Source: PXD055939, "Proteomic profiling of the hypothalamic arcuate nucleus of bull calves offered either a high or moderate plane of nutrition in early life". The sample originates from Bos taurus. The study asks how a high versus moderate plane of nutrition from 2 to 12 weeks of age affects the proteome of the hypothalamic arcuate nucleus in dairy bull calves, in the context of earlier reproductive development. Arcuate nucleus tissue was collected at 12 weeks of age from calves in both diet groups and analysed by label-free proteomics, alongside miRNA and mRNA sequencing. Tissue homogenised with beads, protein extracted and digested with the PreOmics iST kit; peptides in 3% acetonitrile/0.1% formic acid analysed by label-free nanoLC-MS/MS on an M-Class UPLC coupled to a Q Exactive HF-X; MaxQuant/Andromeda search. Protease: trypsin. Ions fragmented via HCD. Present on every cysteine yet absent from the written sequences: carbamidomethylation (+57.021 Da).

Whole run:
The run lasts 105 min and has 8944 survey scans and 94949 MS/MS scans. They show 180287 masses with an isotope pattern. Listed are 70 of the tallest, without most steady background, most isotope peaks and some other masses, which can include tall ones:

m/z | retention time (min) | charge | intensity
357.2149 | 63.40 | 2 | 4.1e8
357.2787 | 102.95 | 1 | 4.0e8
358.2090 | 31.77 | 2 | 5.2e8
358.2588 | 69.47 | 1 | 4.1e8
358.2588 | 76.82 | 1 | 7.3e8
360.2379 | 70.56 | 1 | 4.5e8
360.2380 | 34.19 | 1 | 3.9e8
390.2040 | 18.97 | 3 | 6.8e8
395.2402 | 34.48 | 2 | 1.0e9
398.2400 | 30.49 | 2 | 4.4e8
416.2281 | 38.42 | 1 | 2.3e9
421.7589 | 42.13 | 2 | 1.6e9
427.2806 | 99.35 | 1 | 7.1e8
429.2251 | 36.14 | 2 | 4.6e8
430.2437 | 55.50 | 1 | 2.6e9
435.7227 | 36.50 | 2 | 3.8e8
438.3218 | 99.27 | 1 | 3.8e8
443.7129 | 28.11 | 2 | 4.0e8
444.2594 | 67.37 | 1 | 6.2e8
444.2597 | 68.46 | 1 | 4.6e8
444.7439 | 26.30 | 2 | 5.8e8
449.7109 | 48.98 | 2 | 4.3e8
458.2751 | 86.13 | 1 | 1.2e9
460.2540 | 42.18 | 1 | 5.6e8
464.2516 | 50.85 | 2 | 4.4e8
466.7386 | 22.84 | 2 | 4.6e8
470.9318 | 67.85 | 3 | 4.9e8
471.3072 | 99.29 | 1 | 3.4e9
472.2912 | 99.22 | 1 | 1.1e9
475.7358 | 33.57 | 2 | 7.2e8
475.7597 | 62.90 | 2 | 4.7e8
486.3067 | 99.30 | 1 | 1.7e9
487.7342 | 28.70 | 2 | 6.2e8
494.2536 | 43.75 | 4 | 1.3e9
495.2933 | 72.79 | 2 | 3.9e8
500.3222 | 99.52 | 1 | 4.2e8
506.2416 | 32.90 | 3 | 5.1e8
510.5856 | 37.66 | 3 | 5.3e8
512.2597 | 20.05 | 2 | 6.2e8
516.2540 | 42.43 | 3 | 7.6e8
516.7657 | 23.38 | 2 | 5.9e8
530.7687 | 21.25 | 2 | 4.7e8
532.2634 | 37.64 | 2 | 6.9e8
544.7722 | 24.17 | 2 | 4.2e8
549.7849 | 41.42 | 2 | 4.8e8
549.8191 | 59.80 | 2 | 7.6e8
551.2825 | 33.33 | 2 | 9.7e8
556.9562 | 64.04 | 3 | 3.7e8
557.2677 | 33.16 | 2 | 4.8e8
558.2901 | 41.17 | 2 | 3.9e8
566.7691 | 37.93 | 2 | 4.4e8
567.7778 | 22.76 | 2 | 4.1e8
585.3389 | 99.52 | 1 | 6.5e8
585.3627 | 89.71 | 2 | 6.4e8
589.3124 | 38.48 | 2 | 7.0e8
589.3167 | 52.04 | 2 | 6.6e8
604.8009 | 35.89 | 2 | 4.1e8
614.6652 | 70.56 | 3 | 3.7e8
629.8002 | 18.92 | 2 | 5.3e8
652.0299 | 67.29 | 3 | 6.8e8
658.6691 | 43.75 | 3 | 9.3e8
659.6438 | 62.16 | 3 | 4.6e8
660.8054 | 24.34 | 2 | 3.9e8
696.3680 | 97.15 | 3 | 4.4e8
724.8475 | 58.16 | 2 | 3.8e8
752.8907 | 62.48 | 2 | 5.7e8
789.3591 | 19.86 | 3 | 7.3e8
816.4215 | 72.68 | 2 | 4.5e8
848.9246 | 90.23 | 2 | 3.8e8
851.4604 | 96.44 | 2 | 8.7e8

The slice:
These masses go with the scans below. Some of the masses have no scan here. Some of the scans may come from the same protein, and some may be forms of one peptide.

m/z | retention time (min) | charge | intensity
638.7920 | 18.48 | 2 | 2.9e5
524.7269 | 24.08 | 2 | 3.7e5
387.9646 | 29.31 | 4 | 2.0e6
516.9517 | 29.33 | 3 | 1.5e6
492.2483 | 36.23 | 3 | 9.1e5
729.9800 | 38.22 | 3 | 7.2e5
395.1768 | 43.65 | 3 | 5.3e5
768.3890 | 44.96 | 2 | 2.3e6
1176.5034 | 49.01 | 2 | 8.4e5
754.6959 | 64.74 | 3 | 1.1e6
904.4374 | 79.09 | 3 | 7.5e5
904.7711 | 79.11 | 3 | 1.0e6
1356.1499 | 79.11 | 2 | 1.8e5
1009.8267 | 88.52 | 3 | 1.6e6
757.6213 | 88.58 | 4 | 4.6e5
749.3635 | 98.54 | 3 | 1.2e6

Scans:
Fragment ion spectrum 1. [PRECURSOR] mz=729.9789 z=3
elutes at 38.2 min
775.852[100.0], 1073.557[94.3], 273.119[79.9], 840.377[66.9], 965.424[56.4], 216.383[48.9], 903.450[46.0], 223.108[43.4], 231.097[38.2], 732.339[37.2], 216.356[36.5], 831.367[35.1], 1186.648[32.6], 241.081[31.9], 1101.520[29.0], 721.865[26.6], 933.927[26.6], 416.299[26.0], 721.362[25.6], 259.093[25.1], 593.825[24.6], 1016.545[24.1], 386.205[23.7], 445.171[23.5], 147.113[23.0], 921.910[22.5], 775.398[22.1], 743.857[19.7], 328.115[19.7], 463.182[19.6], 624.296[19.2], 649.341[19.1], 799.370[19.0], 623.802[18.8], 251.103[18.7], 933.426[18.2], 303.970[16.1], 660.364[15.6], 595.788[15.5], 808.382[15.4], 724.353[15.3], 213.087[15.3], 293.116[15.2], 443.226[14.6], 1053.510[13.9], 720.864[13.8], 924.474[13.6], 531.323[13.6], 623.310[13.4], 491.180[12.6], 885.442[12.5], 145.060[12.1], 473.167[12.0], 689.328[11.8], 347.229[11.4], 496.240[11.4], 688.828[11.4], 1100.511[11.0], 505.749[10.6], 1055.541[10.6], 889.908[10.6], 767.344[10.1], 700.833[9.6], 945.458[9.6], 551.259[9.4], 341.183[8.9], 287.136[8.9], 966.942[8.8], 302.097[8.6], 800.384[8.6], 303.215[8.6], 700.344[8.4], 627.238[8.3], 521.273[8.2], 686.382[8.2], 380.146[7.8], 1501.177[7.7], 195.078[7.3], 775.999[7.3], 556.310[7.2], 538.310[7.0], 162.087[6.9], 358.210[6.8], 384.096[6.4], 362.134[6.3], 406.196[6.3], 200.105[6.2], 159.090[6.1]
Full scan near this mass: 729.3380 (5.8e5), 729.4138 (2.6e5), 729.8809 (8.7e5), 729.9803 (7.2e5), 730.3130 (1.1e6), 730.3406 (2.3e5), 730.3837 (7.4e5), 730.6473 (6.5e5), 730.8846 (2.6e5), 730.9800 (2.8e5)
Matched peaks: 147.11 is y1 +K, 347.23 is y3 +SL, 623.31 is y5 +M[+15.9949]E, 724.35 is y6 +T, 924.47 is y8 +SL, 1053.51 is y9 +E, 595.79 is y10^2 +H, 688.83 is y12^2 +GE, 732.34 is y13^2 +S, 775.85 is y14^2 +S, 840.38 is y15^2 +E, 921.91 is y16^2 +Y, 965.42 is y17^2 +S, 259.09 is b2 +EE, 700.34 is y13-CH4SO^2, 743.86 is y14-CH4SO^2, 767.34 is y14-NH3^2, 808.38 is y15-CH4SO^2, 831.37 is y15-H2O^2, 889.91 is y16-CH4SO^2, 933.43 is y17-CH4SO^2, 241.08 is b2-H2O, 328.12 is b3-H2O, 491.18 is b4-H2O, 231.10 is a2, 362.13 is int. ESY-H2O, 380.15 is int. ESY, 689.33 is y12^2 13C, 933.93 is y17-CH4SO^2 13C
Putative peptide: EESYESSGEHESLTM[+15.9949]ESLK (confidence 0.99)

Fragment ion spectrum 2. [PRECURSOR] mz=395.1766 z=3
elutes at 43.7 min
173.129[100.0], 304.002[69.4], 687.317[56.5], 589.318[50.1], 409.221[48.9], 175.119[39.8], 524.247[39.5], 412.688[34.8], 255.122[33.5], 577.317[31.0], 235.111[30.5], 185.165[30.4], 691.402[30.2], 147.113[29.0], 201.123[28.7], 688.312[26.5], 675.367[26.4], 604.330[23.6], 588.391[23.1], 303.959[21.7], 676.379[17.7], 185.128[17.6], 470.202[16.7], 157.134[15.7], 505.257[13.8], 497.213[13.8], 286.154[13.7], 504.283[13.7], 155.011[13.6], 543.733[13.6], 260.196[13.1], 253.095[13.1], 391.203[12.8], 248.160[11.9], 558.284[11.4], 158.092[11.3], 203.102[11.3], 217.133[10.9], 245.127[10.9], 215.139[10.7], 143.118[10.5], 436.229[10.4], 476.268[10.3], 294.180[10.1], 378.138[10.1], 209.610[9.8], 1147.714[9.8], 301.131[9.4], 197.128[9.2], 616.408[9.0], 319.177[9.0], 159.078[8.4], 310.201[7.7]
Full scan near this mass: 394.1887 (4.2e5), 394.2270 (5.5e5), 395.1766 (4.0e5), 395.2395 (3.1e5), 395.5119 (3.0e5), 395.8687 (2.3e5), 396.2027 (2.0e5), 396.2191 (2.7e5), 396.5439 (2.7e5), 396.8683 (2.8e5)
Matched peaks: 175.12 is y1 +R, 409.22 is y3 +FS, 524.25 is y4 +D, 687.32 is y5 +Y, 412.69 is y6^2 +H, 470.20 is y7^2 +D, 543.73 is y8^2 +F, 245.13 is b2 +PF, 497.21 is b4 +DH, 158.09 is y1-NH3, 391.20 is y3-H2O, 217.13 is a2
Putative peptide: PFDHYDFSR (confidence 0.99)

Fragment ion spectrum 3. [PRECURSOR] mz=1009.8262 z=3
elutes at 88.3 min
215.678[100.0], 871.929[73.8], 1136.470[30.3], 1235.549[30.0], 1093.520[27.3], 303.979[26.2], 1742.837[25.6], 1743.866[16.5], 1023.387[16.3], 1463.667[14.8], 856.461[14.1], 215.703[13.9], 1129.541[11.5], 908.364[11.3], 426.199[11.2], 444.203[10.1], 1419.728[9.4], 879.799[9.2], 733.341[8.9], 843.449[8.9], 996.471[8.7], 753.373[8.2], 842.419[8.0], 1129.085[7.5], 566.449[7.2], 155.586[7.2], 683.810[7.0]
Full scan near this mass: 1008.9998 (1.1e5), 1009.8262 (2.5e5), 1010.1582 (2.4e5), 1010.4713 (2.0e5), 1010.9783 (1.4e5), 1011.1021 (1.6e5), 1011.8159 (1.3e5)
Matched peaks: 856.46 is y8, 1742.84 is y16, 871.93 is y16^2, 1093.52 is y21^2, 842.42 is b8, 753.37 is b7-H2O
Putative peptide: LEATQDLAPSSTAPPEVDAFMGVESSHLK (confidence 0.60)

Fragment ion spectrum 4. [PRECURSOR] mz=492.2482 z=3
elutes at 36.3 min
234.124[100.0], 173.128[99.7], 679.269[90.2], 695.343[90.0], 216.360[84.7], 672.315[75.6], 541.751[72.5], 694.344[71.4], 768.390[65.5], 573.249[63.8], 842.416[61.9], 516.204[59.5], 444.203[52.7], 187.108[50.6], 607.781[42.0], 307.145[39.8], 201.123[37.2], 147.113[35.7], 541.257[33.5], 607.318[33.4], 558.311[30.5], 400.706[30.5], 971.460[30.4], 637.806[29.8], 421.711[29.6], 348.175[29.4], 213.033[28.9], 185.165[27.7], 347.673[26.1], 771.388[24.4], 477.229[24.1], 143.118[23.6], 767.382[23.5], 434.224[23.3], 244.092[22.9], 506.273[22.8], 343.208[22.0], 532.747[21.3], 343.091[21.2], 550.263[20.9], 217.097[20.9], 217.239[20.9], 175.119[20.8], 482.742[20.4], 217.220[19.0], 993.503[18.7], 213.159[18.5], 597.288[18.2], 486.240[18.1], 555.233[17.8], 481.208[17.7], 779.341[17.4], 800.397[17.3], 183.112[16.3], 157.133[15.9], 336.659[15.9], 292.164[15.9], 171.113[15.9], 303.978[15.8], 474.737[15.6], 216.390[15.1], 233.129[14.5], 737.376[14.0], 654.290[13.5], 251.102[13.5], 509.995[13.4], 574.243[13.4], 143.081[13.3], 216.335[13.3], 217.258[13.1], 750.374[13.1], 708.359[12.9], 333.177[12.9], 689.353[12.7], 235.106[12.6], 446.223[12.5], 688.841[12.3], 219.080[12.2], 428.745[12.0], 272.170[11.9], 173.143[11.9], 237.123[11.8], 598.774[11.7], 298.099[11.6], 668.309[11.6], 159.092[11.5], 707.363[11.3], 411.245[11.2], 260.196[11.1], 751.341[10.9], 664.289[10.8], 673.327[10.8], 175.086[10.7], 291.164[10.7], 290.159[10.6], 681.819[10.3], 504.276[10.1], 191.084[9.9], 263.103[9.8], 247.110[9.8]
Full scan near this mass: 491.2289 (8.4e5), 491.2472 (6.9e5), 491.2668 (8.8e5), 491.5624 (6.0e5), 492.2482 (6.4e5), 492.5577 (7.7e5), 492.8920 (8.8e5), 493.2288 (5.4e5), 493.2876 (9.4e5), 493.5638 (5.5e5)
Matched peaks: 175.12 is y1 +R, 272.17 is y2 +P, 343.21 is y3 +A, 506.27 is y4 +Y, 607.32 is y5 +T, 708.36 is y6 +T, 993.50 is y9 +GDL, 637.81 is y12^2 +GSH, 201.12 is b2 +TV, 654.29 is b7, 767.38 is b8 +L, 183.11 is b2-H2O, 173.13 is a2, 486.24 is prec-H2O^3
Putative peptide: TVGSHGDLTTYAPR (confidence 0.90)

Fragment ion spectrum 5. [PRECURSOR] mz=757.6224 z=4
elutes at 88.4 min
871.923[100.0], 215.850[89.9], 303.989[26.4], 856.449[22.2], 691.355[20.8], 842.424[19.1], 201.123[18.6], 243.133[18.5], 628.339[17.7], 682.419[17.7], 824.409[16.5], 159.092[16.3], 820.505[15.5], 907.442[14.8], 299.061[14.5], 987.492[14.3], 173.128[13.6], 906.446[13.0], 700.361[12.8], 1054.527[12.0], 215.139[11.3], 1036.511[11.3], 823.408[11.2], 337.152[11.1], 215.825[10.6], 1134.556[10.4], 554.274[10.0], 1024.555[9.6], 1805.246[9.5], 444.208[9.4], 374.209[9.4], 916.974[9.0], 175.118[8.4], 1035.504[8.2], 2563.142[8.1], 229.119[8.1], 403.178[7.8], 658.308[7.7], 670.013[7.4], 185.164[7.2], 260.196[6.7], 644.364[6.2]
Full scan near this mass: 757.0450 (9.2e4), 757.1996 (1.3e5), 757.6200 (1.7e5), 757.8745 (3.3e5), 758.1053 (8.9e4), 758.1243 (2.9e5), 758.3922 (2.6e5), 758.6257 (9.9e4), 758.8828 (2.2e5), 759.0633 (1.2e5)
Matched peaks: 260.20 is y2 +LK, 700.36 is y6, 856.45 is y8 +GV, 987.49 is y9 +M, 1134.56 is y10 +F, 871.92 is y16^2, 907.44 is y17^2 +A, 243.13 is b2 +LE, 658.31 is b6, 842.42 is b8 +LA, 824.41 is b8-H2O, 215.14 is a2, 444.21 is int. PSSTA
Putative peptide: LEATQDLAPSSTAPPEVDAFMGVESSHLK (confidence 0.90)

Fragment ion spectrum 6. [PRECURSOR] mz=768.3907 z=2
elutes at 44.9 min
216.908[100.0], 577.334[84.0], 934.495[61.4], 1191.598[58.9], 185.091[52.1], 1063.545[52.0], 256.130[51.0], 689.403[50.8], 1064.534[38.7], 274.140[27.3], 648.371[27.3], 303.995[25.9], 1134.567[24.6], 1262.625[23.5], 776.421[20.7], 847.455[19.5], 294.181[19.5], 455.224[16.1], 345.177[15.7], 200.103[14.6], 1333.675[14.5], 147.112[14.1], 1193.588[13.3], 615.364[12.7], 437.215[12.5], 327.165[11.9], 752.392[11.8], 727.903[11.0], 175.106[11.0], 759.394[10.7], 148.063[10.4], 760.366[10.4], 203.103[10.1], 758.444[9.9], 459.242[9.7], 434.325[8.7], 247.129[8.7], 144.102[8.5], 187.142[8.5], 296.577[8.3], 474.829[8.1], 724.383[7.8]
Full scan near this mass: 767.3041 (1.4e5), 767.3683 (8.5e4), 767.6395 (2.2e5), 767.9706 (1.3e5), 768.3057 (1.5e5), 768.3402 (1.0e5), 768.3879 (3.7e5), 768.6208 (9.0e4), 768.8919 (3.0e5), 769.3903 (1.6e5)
Matched peaks: 147.11 is y1 +K, 294.18 is y2 +F, 577.33 is y5 +PSV, 648.37 is y6 +A, 776.42 is y7 +Q, 934.50 is y9 +SA, 1063.55 is y10 +E, 1134.57 is y11 +A, 1191.60 is y12 +G, 1262.63 is y13 +A, 1333.68 is y14 +A, 203.10 is b2 +TT, 274.14 is b3 +A, 345.18 is b4 +A, 459.24 is y9-NH3^2, 185.09 is b2-H2O, 256.13 is b3-H2O, 327.17 is b4-H2O, 455.22 is b6-H2O, 175.11 is a2, 200.10 is int. AQ
Putative peptide: TTAAGAESAQAPSVFK (confidence 0.99)

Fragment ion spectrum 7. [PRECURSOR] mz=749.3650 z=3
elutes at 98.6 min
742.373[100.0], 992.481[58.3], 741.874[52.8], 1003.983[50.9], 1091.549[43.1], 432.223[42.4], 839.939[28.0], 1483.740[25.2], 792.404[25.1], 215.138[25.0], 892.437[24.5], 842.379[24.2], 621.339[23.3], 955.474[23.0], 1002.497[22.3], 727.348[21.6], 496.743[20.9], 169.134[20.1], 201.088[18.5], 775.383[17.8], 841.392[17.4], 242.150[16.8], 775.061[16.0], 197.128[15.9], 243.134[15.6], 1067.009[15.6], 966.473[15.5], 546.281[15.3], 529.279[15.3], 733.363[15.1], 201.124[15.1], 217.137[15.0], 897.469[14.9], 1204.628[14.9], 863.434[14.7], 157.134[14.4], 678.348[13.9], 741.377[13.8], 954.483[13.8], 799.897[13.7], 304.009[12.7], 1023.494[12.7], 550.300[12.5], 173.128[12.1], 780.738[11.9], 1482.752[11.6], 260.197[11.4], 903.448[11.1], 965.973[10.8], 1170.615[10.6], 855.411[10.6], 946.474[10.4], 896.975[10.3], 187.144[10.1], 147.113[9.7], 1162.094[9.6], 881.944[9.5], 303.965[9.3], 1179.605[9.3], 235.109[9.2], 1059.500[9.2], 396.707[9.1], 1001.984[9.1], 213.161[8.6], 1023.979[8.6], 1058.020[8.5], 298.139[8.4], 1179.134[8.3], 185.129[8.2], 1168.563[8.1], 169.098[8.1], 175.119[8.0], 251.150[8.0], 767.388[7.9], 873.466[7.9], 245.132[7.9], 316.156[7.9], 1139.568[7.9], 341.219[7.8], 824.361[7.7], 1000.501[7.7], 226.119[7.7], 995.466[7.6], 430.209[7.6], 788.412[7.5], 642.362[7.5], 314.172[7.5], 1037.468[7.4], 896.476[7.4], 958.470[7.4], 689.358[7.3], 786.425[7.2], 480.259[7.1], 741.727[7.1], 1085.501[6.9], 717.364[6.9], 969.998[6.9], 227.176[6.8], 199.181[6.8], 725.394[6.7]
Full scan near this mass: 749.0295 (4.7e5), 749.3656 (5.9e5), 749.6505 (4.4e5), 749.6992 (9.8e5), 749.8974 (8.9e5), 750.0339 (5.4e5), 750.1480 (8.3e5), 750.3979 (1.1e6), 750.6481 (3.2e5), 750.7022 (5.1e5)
Matched peaks: 147.11 is y1 +K, 260.20 is y2 +L, 717.36 is y7, 788.41 is y8 +A, 903.45 is y9 +D, 1002.50 is y10 +V, 1139.57 is y11 +H, 799.90 is y16^2, 892.44 is y18^2 +GQ, 965.97 is y19^2 +F, 1023.49 is y20^2 +D, 1067.01 is y21^2 +S, 201.12 is b2 +IS, 316.16 is b3 +D, 855.41 is y17-NH3^2, 298.14 is b3-H2O, 173.13 is a2, 966.47 is y19^2 13C
Putative peptide: ISDFGQMASGLHVDAGEAAELK (confidence 0.90)

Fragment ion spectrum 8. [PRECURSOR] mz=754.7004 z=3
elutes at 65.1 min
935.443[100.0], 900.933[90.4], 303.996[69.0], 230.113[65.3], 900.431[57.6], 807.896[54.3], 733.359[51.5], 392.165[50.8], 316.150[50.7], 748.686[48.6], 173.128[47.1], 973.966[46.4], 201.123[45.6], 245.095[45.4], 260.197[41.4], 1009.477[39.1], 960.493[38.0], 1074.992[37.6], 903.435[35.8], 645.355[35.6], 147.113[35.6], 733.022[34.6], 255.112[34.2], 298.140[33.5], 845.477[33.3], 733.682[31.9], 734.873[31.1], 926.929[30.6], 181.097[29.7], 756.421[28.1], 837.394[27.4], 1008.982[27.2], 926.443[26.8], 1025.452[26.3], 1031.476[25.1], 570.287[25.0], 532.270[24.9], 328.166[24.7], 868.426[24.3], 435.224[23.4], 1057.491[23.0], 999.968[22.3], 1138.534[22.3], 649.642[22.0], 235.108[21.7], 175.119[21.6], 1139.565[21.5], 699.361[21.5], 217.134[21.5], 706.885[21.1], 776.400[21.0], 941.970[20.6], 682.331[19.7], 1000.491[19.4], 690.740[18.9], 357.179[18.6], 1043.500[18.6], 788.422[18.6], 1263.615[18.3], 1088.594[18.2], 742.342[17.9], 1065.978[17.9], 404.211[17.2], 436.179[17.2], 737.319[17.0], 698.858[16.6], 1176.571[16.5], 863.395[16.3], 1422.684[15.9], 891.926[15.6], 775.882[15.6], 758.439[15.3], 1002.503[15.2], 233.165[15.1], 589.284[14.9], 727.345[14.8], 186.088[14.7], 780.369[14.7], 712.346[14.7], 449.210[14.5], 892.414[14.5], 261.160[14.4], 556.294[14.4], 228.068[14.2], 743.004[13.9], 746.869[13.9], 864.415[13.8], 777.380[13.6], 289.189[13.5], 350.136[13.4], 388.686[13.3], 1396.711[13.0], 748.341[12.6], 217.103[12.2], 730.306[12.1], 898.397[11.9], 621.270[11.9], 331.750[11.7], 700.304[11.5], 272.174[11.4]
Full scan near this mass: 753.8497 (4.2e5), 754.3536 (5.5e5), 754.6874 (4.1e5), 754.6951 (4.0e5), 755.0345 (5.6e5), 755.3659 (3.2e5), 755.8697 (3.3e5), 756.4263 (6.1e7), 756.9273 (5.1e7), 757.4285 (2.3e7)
Relative to scan 7, this peptide measures about 16.01 Da heavier. The peaks in common include scan 7's b2, b3, y1, y2, y8, y9, y10 and y11. Moved by the same mass, divided by the ion's charge: scan 7's y16^2 to 807.90, y18^2 to 900.43, y19^2 to 973.97, y20^2 to 1031.48, y21^2 to 1074.99.
Matched peaks: 147.11 is y1 +K, 260.20 is y2 +L, 788.42 is y8, 903.44 is y9 +D, 1002.50 is y10 +V, 1139.57 is y11 +H, 570.29 is y11^2, 1396.71 is y14 +SGL, 698.86 is y14^2, 807.90 is y16^2 +M[+15.9949]A, 900.43 is y18^2 +GQ, 973.97 is y19^2 +F, 649.64 is y19^3, 1031.48 is y20^2 +D, 1074.99 is y21^2 +S, 201.12 is b2 +IS, 316.15 is b3 +D, 699.36 is y7-H2O, 863.40 is y17-NH3^2, 891.93 is y18-NH3^2, 941.97 is y19-CH4SO^2, 1065.98 is y21-H2O^2, 298.14 is b3-H2O, 173.13 is a2, 733.36 is prec-CH4SO^3, 748.69 is prec-H2O^3, 350.14 is int. SDF, 900.93 is y18^2 13C
Putative peptide: ISDFGQM[+15.9949]ASGLHVDAGEAAELK (confidence 0.90)

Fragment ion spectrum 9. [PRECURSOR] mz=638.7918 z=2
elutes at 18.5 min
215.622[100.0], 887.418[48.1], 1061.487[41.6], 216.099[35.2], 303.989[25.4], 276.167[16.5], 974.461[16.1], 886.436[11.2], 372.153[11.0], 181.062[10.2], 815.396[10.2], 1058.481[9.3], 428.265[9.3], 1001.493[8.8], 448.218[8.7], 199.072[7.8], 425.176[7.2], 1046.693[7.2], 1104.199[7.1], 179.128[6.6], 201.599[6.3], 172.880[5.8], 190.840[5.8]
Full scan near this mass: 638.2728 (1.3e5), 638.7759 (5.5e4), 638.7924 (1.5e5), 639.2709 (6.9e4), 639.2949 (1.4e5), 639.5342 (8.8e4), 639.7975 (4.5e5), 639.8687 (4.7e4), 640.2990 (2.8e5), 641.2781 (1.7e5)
Matched peaks: 276.17 is y2 +TR, 448.22 is y4 +GD, 887.42 is y8, 974.46 is y9 +S, 1061.49 is y10 +S, 216.10 is b2 +SQ, 199.07 is b2-NH3, 372.15 is b4-H2O
Putative peptide: SQSSPENVGDTR (confidence 0.90)

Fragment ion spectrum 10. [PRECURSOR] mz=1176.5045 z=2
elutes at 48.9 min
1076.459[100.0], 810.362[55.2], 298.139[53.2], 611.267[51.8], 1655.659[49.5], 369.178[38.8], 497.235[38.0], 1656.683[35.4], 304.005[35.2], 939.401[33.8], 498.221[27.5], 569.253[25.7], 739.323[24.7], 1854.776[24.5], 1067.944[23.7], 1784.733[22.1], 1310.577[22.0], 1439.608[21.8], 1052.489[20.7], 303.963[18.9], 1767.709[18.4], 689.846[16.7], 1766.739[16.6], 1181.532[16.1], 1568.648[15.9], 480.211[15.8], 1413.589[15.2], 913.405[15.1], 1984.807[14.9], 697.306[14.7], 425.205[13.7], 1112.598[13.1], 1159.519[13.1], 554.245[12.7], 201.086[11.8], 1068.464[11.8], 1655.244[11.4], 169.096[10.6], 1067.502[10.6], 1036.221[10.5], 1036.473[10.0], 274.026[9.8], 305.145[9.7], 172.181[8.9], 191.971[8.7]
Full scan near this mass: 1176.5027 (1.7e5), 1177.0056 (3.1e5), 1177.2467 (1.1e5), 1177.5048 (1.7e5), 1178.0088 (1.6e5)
Matched peaks: 425.21 is y3 +YDK, 554.25 is y4 +E, 611.27 is y5 +G, 739.32 is y6 +Q, 810.36 is y7 +A, 939.40 is y8 +E, 1052.49 is y9 +I, 1181.53 is y10 +E, 1310.58 is y11 +E, 1439.61 is y12 +E, 1568.65 is y13 +E, 1655.66 is y14 +S, 1854.78 is y16 +AQ, 1076.46 is y19^2 +PAE, 201.09 is b2 +AE, 298.14 is b3 +P, 369.18 is b4 +A, 498.22 is b5 +E, 569.25 is b6 +A, 697.31 is b7 +Q, 913.41 is b9 +SE, 1413.59 is b13, 1766.74 is y15-NH3, 1067.94 is y19-NH3^2, 480.21 is b5-H2O, 169.10 is int. PA, 497.24 is int. PAEAQ
Putative peptide: AEPAEAQSEEEEIEAQGEYDK (confidence 0.99)

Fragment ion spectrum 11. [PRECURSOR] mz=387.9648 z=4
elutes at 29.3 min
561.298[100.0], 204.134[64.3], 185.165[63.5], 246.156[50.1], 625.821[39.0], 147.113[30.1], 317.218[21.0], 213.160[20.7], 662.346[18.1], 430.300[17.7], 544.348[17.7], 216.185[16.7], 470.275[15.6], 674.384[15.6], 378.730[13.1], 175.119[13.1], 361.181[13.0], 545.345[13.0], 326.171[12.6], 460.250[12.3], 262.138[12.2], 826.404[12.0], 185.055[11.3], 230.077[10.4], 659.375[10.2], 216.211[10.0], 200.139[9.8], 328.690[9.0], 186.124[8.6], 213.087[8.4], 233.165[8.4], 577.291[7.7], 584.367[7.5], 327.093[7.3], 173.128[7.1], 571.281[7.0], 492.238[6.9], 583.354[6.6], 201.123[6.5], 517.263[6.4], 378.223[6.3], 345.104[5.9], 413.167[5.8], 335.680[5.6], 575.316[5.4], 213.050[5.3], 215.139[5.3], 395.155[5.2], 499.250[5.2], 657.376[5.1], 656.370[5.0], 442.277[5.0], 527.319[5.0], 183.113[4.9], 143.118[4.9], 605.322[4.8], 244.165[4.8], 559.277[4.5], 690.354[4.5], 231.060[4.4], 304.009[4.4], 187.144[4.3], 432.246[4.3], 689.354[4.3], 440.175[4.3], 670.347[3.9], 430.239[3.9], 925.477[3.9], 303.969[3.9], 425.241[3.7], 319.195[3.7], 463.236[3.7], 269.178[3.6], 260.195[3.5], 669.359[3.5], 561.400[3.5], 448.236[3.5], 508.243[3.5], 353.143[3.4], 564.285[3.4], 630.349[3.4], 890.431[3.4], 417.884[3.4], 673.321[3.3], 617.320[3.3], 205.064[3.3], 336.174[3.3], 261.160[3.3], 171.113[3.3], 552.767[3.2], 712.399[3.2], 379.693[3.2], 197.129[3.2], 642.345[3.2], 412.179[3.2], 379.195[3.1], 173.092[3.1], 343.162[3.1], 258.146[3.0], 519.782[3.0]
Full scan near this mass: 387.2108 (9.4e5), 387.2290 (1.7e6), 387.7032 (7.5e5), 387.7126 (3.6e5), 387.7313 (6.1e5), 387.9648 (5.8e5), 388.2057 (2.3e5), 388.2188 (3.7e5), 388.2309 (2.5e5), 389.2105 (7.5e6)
Matched peaks: 147.11 is y1 +K, 262.14 is y2 +D, 432.25 is y4 +AV, 561.30 is y5 +E, 689.35 is y6 +Q, 826.40 is y7 +H, 925.48 is y8 +V, 463.24 is y8^2, 519.78 is y9^2 +L, 577.29 is y10^2 +D, 625.82 is y11^2 +P, 460.25 is y12^3 +K, 171.11 is b2 +VA, 336.17 is y6-H2O^2, 617.32 is y11-NH3^2, 143.12 is a2, 326.17 is int. PDL, 425.24 is int. PDLV, 690.35 is int. PDLVHQ
Putative peptide: VAKPDLVHQEAVDK (confidence 0.99)

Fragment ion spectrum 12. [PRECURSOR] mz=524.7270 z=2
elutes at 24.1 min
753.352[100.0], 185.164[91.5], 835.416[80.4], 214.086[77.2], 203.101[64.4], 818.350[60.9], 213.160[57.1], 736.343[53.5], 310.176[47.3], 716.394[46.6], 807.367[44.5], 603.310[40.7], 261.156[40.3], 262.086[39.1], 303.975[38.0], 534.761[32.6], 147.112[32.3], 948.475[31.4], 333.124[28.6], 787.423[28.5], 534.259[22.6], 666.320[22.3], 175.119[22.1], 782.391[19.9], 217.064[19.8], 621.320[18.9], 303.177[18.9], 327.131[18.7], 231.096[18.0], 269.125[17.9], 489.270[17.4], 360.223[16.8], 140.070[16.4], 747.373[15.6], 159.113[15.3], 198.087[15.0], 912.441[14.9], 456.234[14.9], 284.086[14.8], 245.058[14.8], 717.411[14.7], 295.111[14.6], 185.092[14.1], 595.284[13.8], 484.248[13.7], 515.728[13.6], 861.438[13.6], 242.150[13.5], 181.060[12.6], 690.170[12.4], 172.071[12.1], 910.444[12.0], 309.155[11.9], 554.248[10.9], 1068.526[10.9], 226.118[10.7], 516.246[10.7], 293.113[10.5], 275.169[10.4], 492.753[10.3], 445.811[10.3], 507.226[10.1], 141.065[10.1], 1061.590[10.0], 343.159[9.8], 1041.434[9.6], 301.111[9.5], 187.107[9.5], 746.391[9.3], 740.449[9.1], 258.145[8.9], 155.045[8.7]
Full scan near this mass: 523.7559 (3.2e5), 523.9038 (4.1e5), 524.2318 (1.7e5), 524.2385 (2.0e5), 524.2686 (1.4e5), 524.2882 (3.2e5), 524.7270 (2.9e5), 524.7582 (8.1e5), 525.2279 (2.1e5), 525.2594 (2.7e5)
Matched peaks: 147.11 is y1 +K, 310.18 is y2 +Y, 554.25 is y4 +ED, 818.35 is y6 +TY, 231.10 is b2 +TE, 203.10 is a2, 515.73 is prec-H2O^2
Putative peptide: TETYEDYK (confidence 0.90)
Likely also present: M[+15.9949]NALNEVNK/2 at m/z 524.76, with 261.16 is y2, 262.09 is b2, 333.12 is b3, 360.22 is y3, 603.31 is y5, 716.39 is y6, 787.42 is y7

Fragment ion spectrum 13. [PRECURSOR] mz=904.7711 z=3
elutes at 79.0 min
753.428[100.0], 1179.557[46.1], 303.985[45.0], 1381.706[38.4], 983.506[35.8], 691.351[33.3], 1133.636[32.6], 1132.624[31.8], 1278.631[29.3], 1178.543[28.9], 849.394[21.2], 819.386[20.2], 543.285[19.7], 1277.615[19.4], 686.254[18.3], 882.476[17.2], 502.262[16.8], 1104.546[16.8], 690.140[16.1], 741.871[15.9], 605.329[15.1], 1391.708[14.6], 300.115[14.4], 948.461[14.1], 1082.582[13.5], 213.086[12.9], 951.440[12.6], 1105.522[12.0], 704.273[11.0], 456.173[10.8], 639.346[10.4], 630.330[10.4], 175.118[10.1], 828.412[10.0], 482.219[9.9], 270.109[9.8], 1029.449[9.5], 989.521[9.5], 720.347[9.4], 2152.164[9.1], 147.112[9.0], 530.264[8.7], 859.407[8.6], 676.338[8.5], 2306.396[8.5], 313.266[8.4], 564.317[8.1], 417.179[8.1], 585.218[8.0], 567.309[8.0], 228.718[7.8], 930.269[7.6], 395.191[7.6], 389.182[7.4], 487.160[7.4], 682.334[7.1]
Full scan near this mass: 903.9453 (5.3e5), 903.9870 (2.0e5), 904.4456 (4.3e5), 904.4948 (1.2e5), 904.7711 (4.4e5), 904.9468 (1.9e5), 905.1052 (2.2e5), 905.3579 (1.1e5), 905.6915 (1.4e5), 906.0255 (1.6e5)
Matched peaks: 175.12 is y1 +R, 543.29 is y5, 753.43 is y7 +PL, 882.48 is y8 +E, 983.51 is y9 +T, 1082.58 is y10 +V, 1381.71 is y13 +PSD, 691.35 is y13^2, 741.87 is y14^2 +T, 704.27 is b6, 1029.45 is b9 +PDI, 639.35 is y6-NH3, 682.33 is y13-H2O^2, 456.17 is b4-H2O, 585.22 is b5-H2O, 686.25 is b6-H2O
Putative peptide: EESQETPDISITPSDVTEPLPEAAR isolated at M+1 (confidence 0.90)

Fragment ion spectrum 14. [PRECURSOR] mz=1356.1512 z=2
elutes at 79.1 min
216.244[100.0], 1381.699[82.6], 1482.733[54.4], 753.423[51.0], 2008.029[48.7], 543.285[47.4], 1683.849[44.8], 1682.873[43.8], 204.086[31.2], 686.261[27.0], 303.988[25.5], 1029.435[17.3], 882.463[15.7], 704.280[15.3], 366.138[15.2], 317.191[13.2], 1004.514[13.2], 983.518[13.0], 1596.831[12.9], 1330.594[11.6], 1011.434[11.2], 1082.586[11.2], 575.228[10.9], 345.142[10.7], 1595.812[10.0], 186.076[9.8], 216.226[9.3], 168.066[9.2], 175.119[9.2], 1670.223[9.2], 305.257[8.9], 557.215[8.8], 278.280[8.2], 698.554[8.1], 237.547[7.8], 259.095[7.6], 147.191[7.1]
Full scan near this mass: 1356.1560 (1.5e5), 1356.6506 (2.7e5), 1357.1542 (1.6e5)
Matched peaks: 175.12 is y1 +R, 317.19 is y3 +AA, 543.29 is y5 +PE, 753.42 is y7 +PL, 882.46 is y8 +E, 983.52 is y9 +T, 1082.59 is y10 +V, 1381.70 is y13 +PSD, 1482.73 is y14 +T, 1595.81 is y15 +I, 1682.87 is y16 +S, 2008.03 is y19 +PDI, 1004.51 is y19^2, 259.10 is b2 +EE, 704.28 is b6, 1029.44 is b9 +PDI, 1330.59 is b12 +SIT, 686.26 is b6-H2O, 1011.43 is b9-H2O, 345.14 is int. ESQ
Putative peptide: EESQETPDISITPSDVTEPLPEAAR (confidence 0.98)

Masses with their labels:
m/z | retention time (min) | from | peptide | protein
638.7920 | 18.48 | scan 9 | SQSSPENVGDTR | CAMSAP2
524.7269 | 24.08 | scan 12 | TETYEDYK | MAP2
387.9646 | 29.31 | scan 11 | VAKPDLVHQEAVDK | MAP2
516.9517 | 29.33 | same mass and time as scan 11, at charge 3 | VAKPDLVHQEAVDK | MAP2
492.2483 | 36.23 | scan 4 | TVGSHGDLTTYAPR | CAMSAP2
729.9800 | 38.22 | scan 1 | EESYESSGEHESLTM[+15.9949]ESLK | MAP2
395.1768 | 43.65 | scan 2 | PFDHYDFSR | CAMSAP2
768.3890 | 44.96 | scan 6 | TTAAGAESAQAPSVFK | MAP2
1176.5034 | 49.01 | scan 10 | AEPAEAQSEEEEIEAQGEYDK | MAP2
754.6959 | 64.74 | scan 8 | ISDFGQM[+15.9949]ASGLHVDAGEAAELK | MAP2
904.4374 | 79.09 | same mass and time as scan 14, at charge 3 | EESQETPDISITPSDVTEPLPEAAR | MAP2
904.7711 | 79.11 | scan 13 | EESQETPDISITPSDVTEPLPEAAR isolated at M+1 | MAP2
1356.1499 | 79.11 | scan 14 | EESQETPDISITPSDVTEPLPEAAR | MAP2
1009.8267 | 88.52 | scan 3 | LEATQDLAPSSTAPPEVDAFMGVESSHLK (uncertain) | MAP2, if the peptide is right
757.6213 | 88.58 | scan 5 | LEATQDLAPSSTAPPEVDAFMGVESSHLK | MAP2
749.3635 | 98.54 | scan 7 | ISDFGQMASGLHVDAGEAAELK | MAP2

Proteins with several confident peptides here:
- Scans 1, 5, 6, 7, 8, 10, 11, 12, 13 and 14: 8 peptides of Microtubule-associated protein (MAP2, F1MEW3). These scans cover residues 1225-1275, 1289-1321, 1377-1422, 1541-1548 and 1681-1696 of its 2001 residues. Scan 3 may belong here too.
- Scans 2, 4 and 9: 3 peptides of Calmodulin regulated spectrin associated protein family member 2 (CAMSAP2, G5E5A1). These scans cover residues 21-29, 490-503 and 584-595 of its 1460 residues.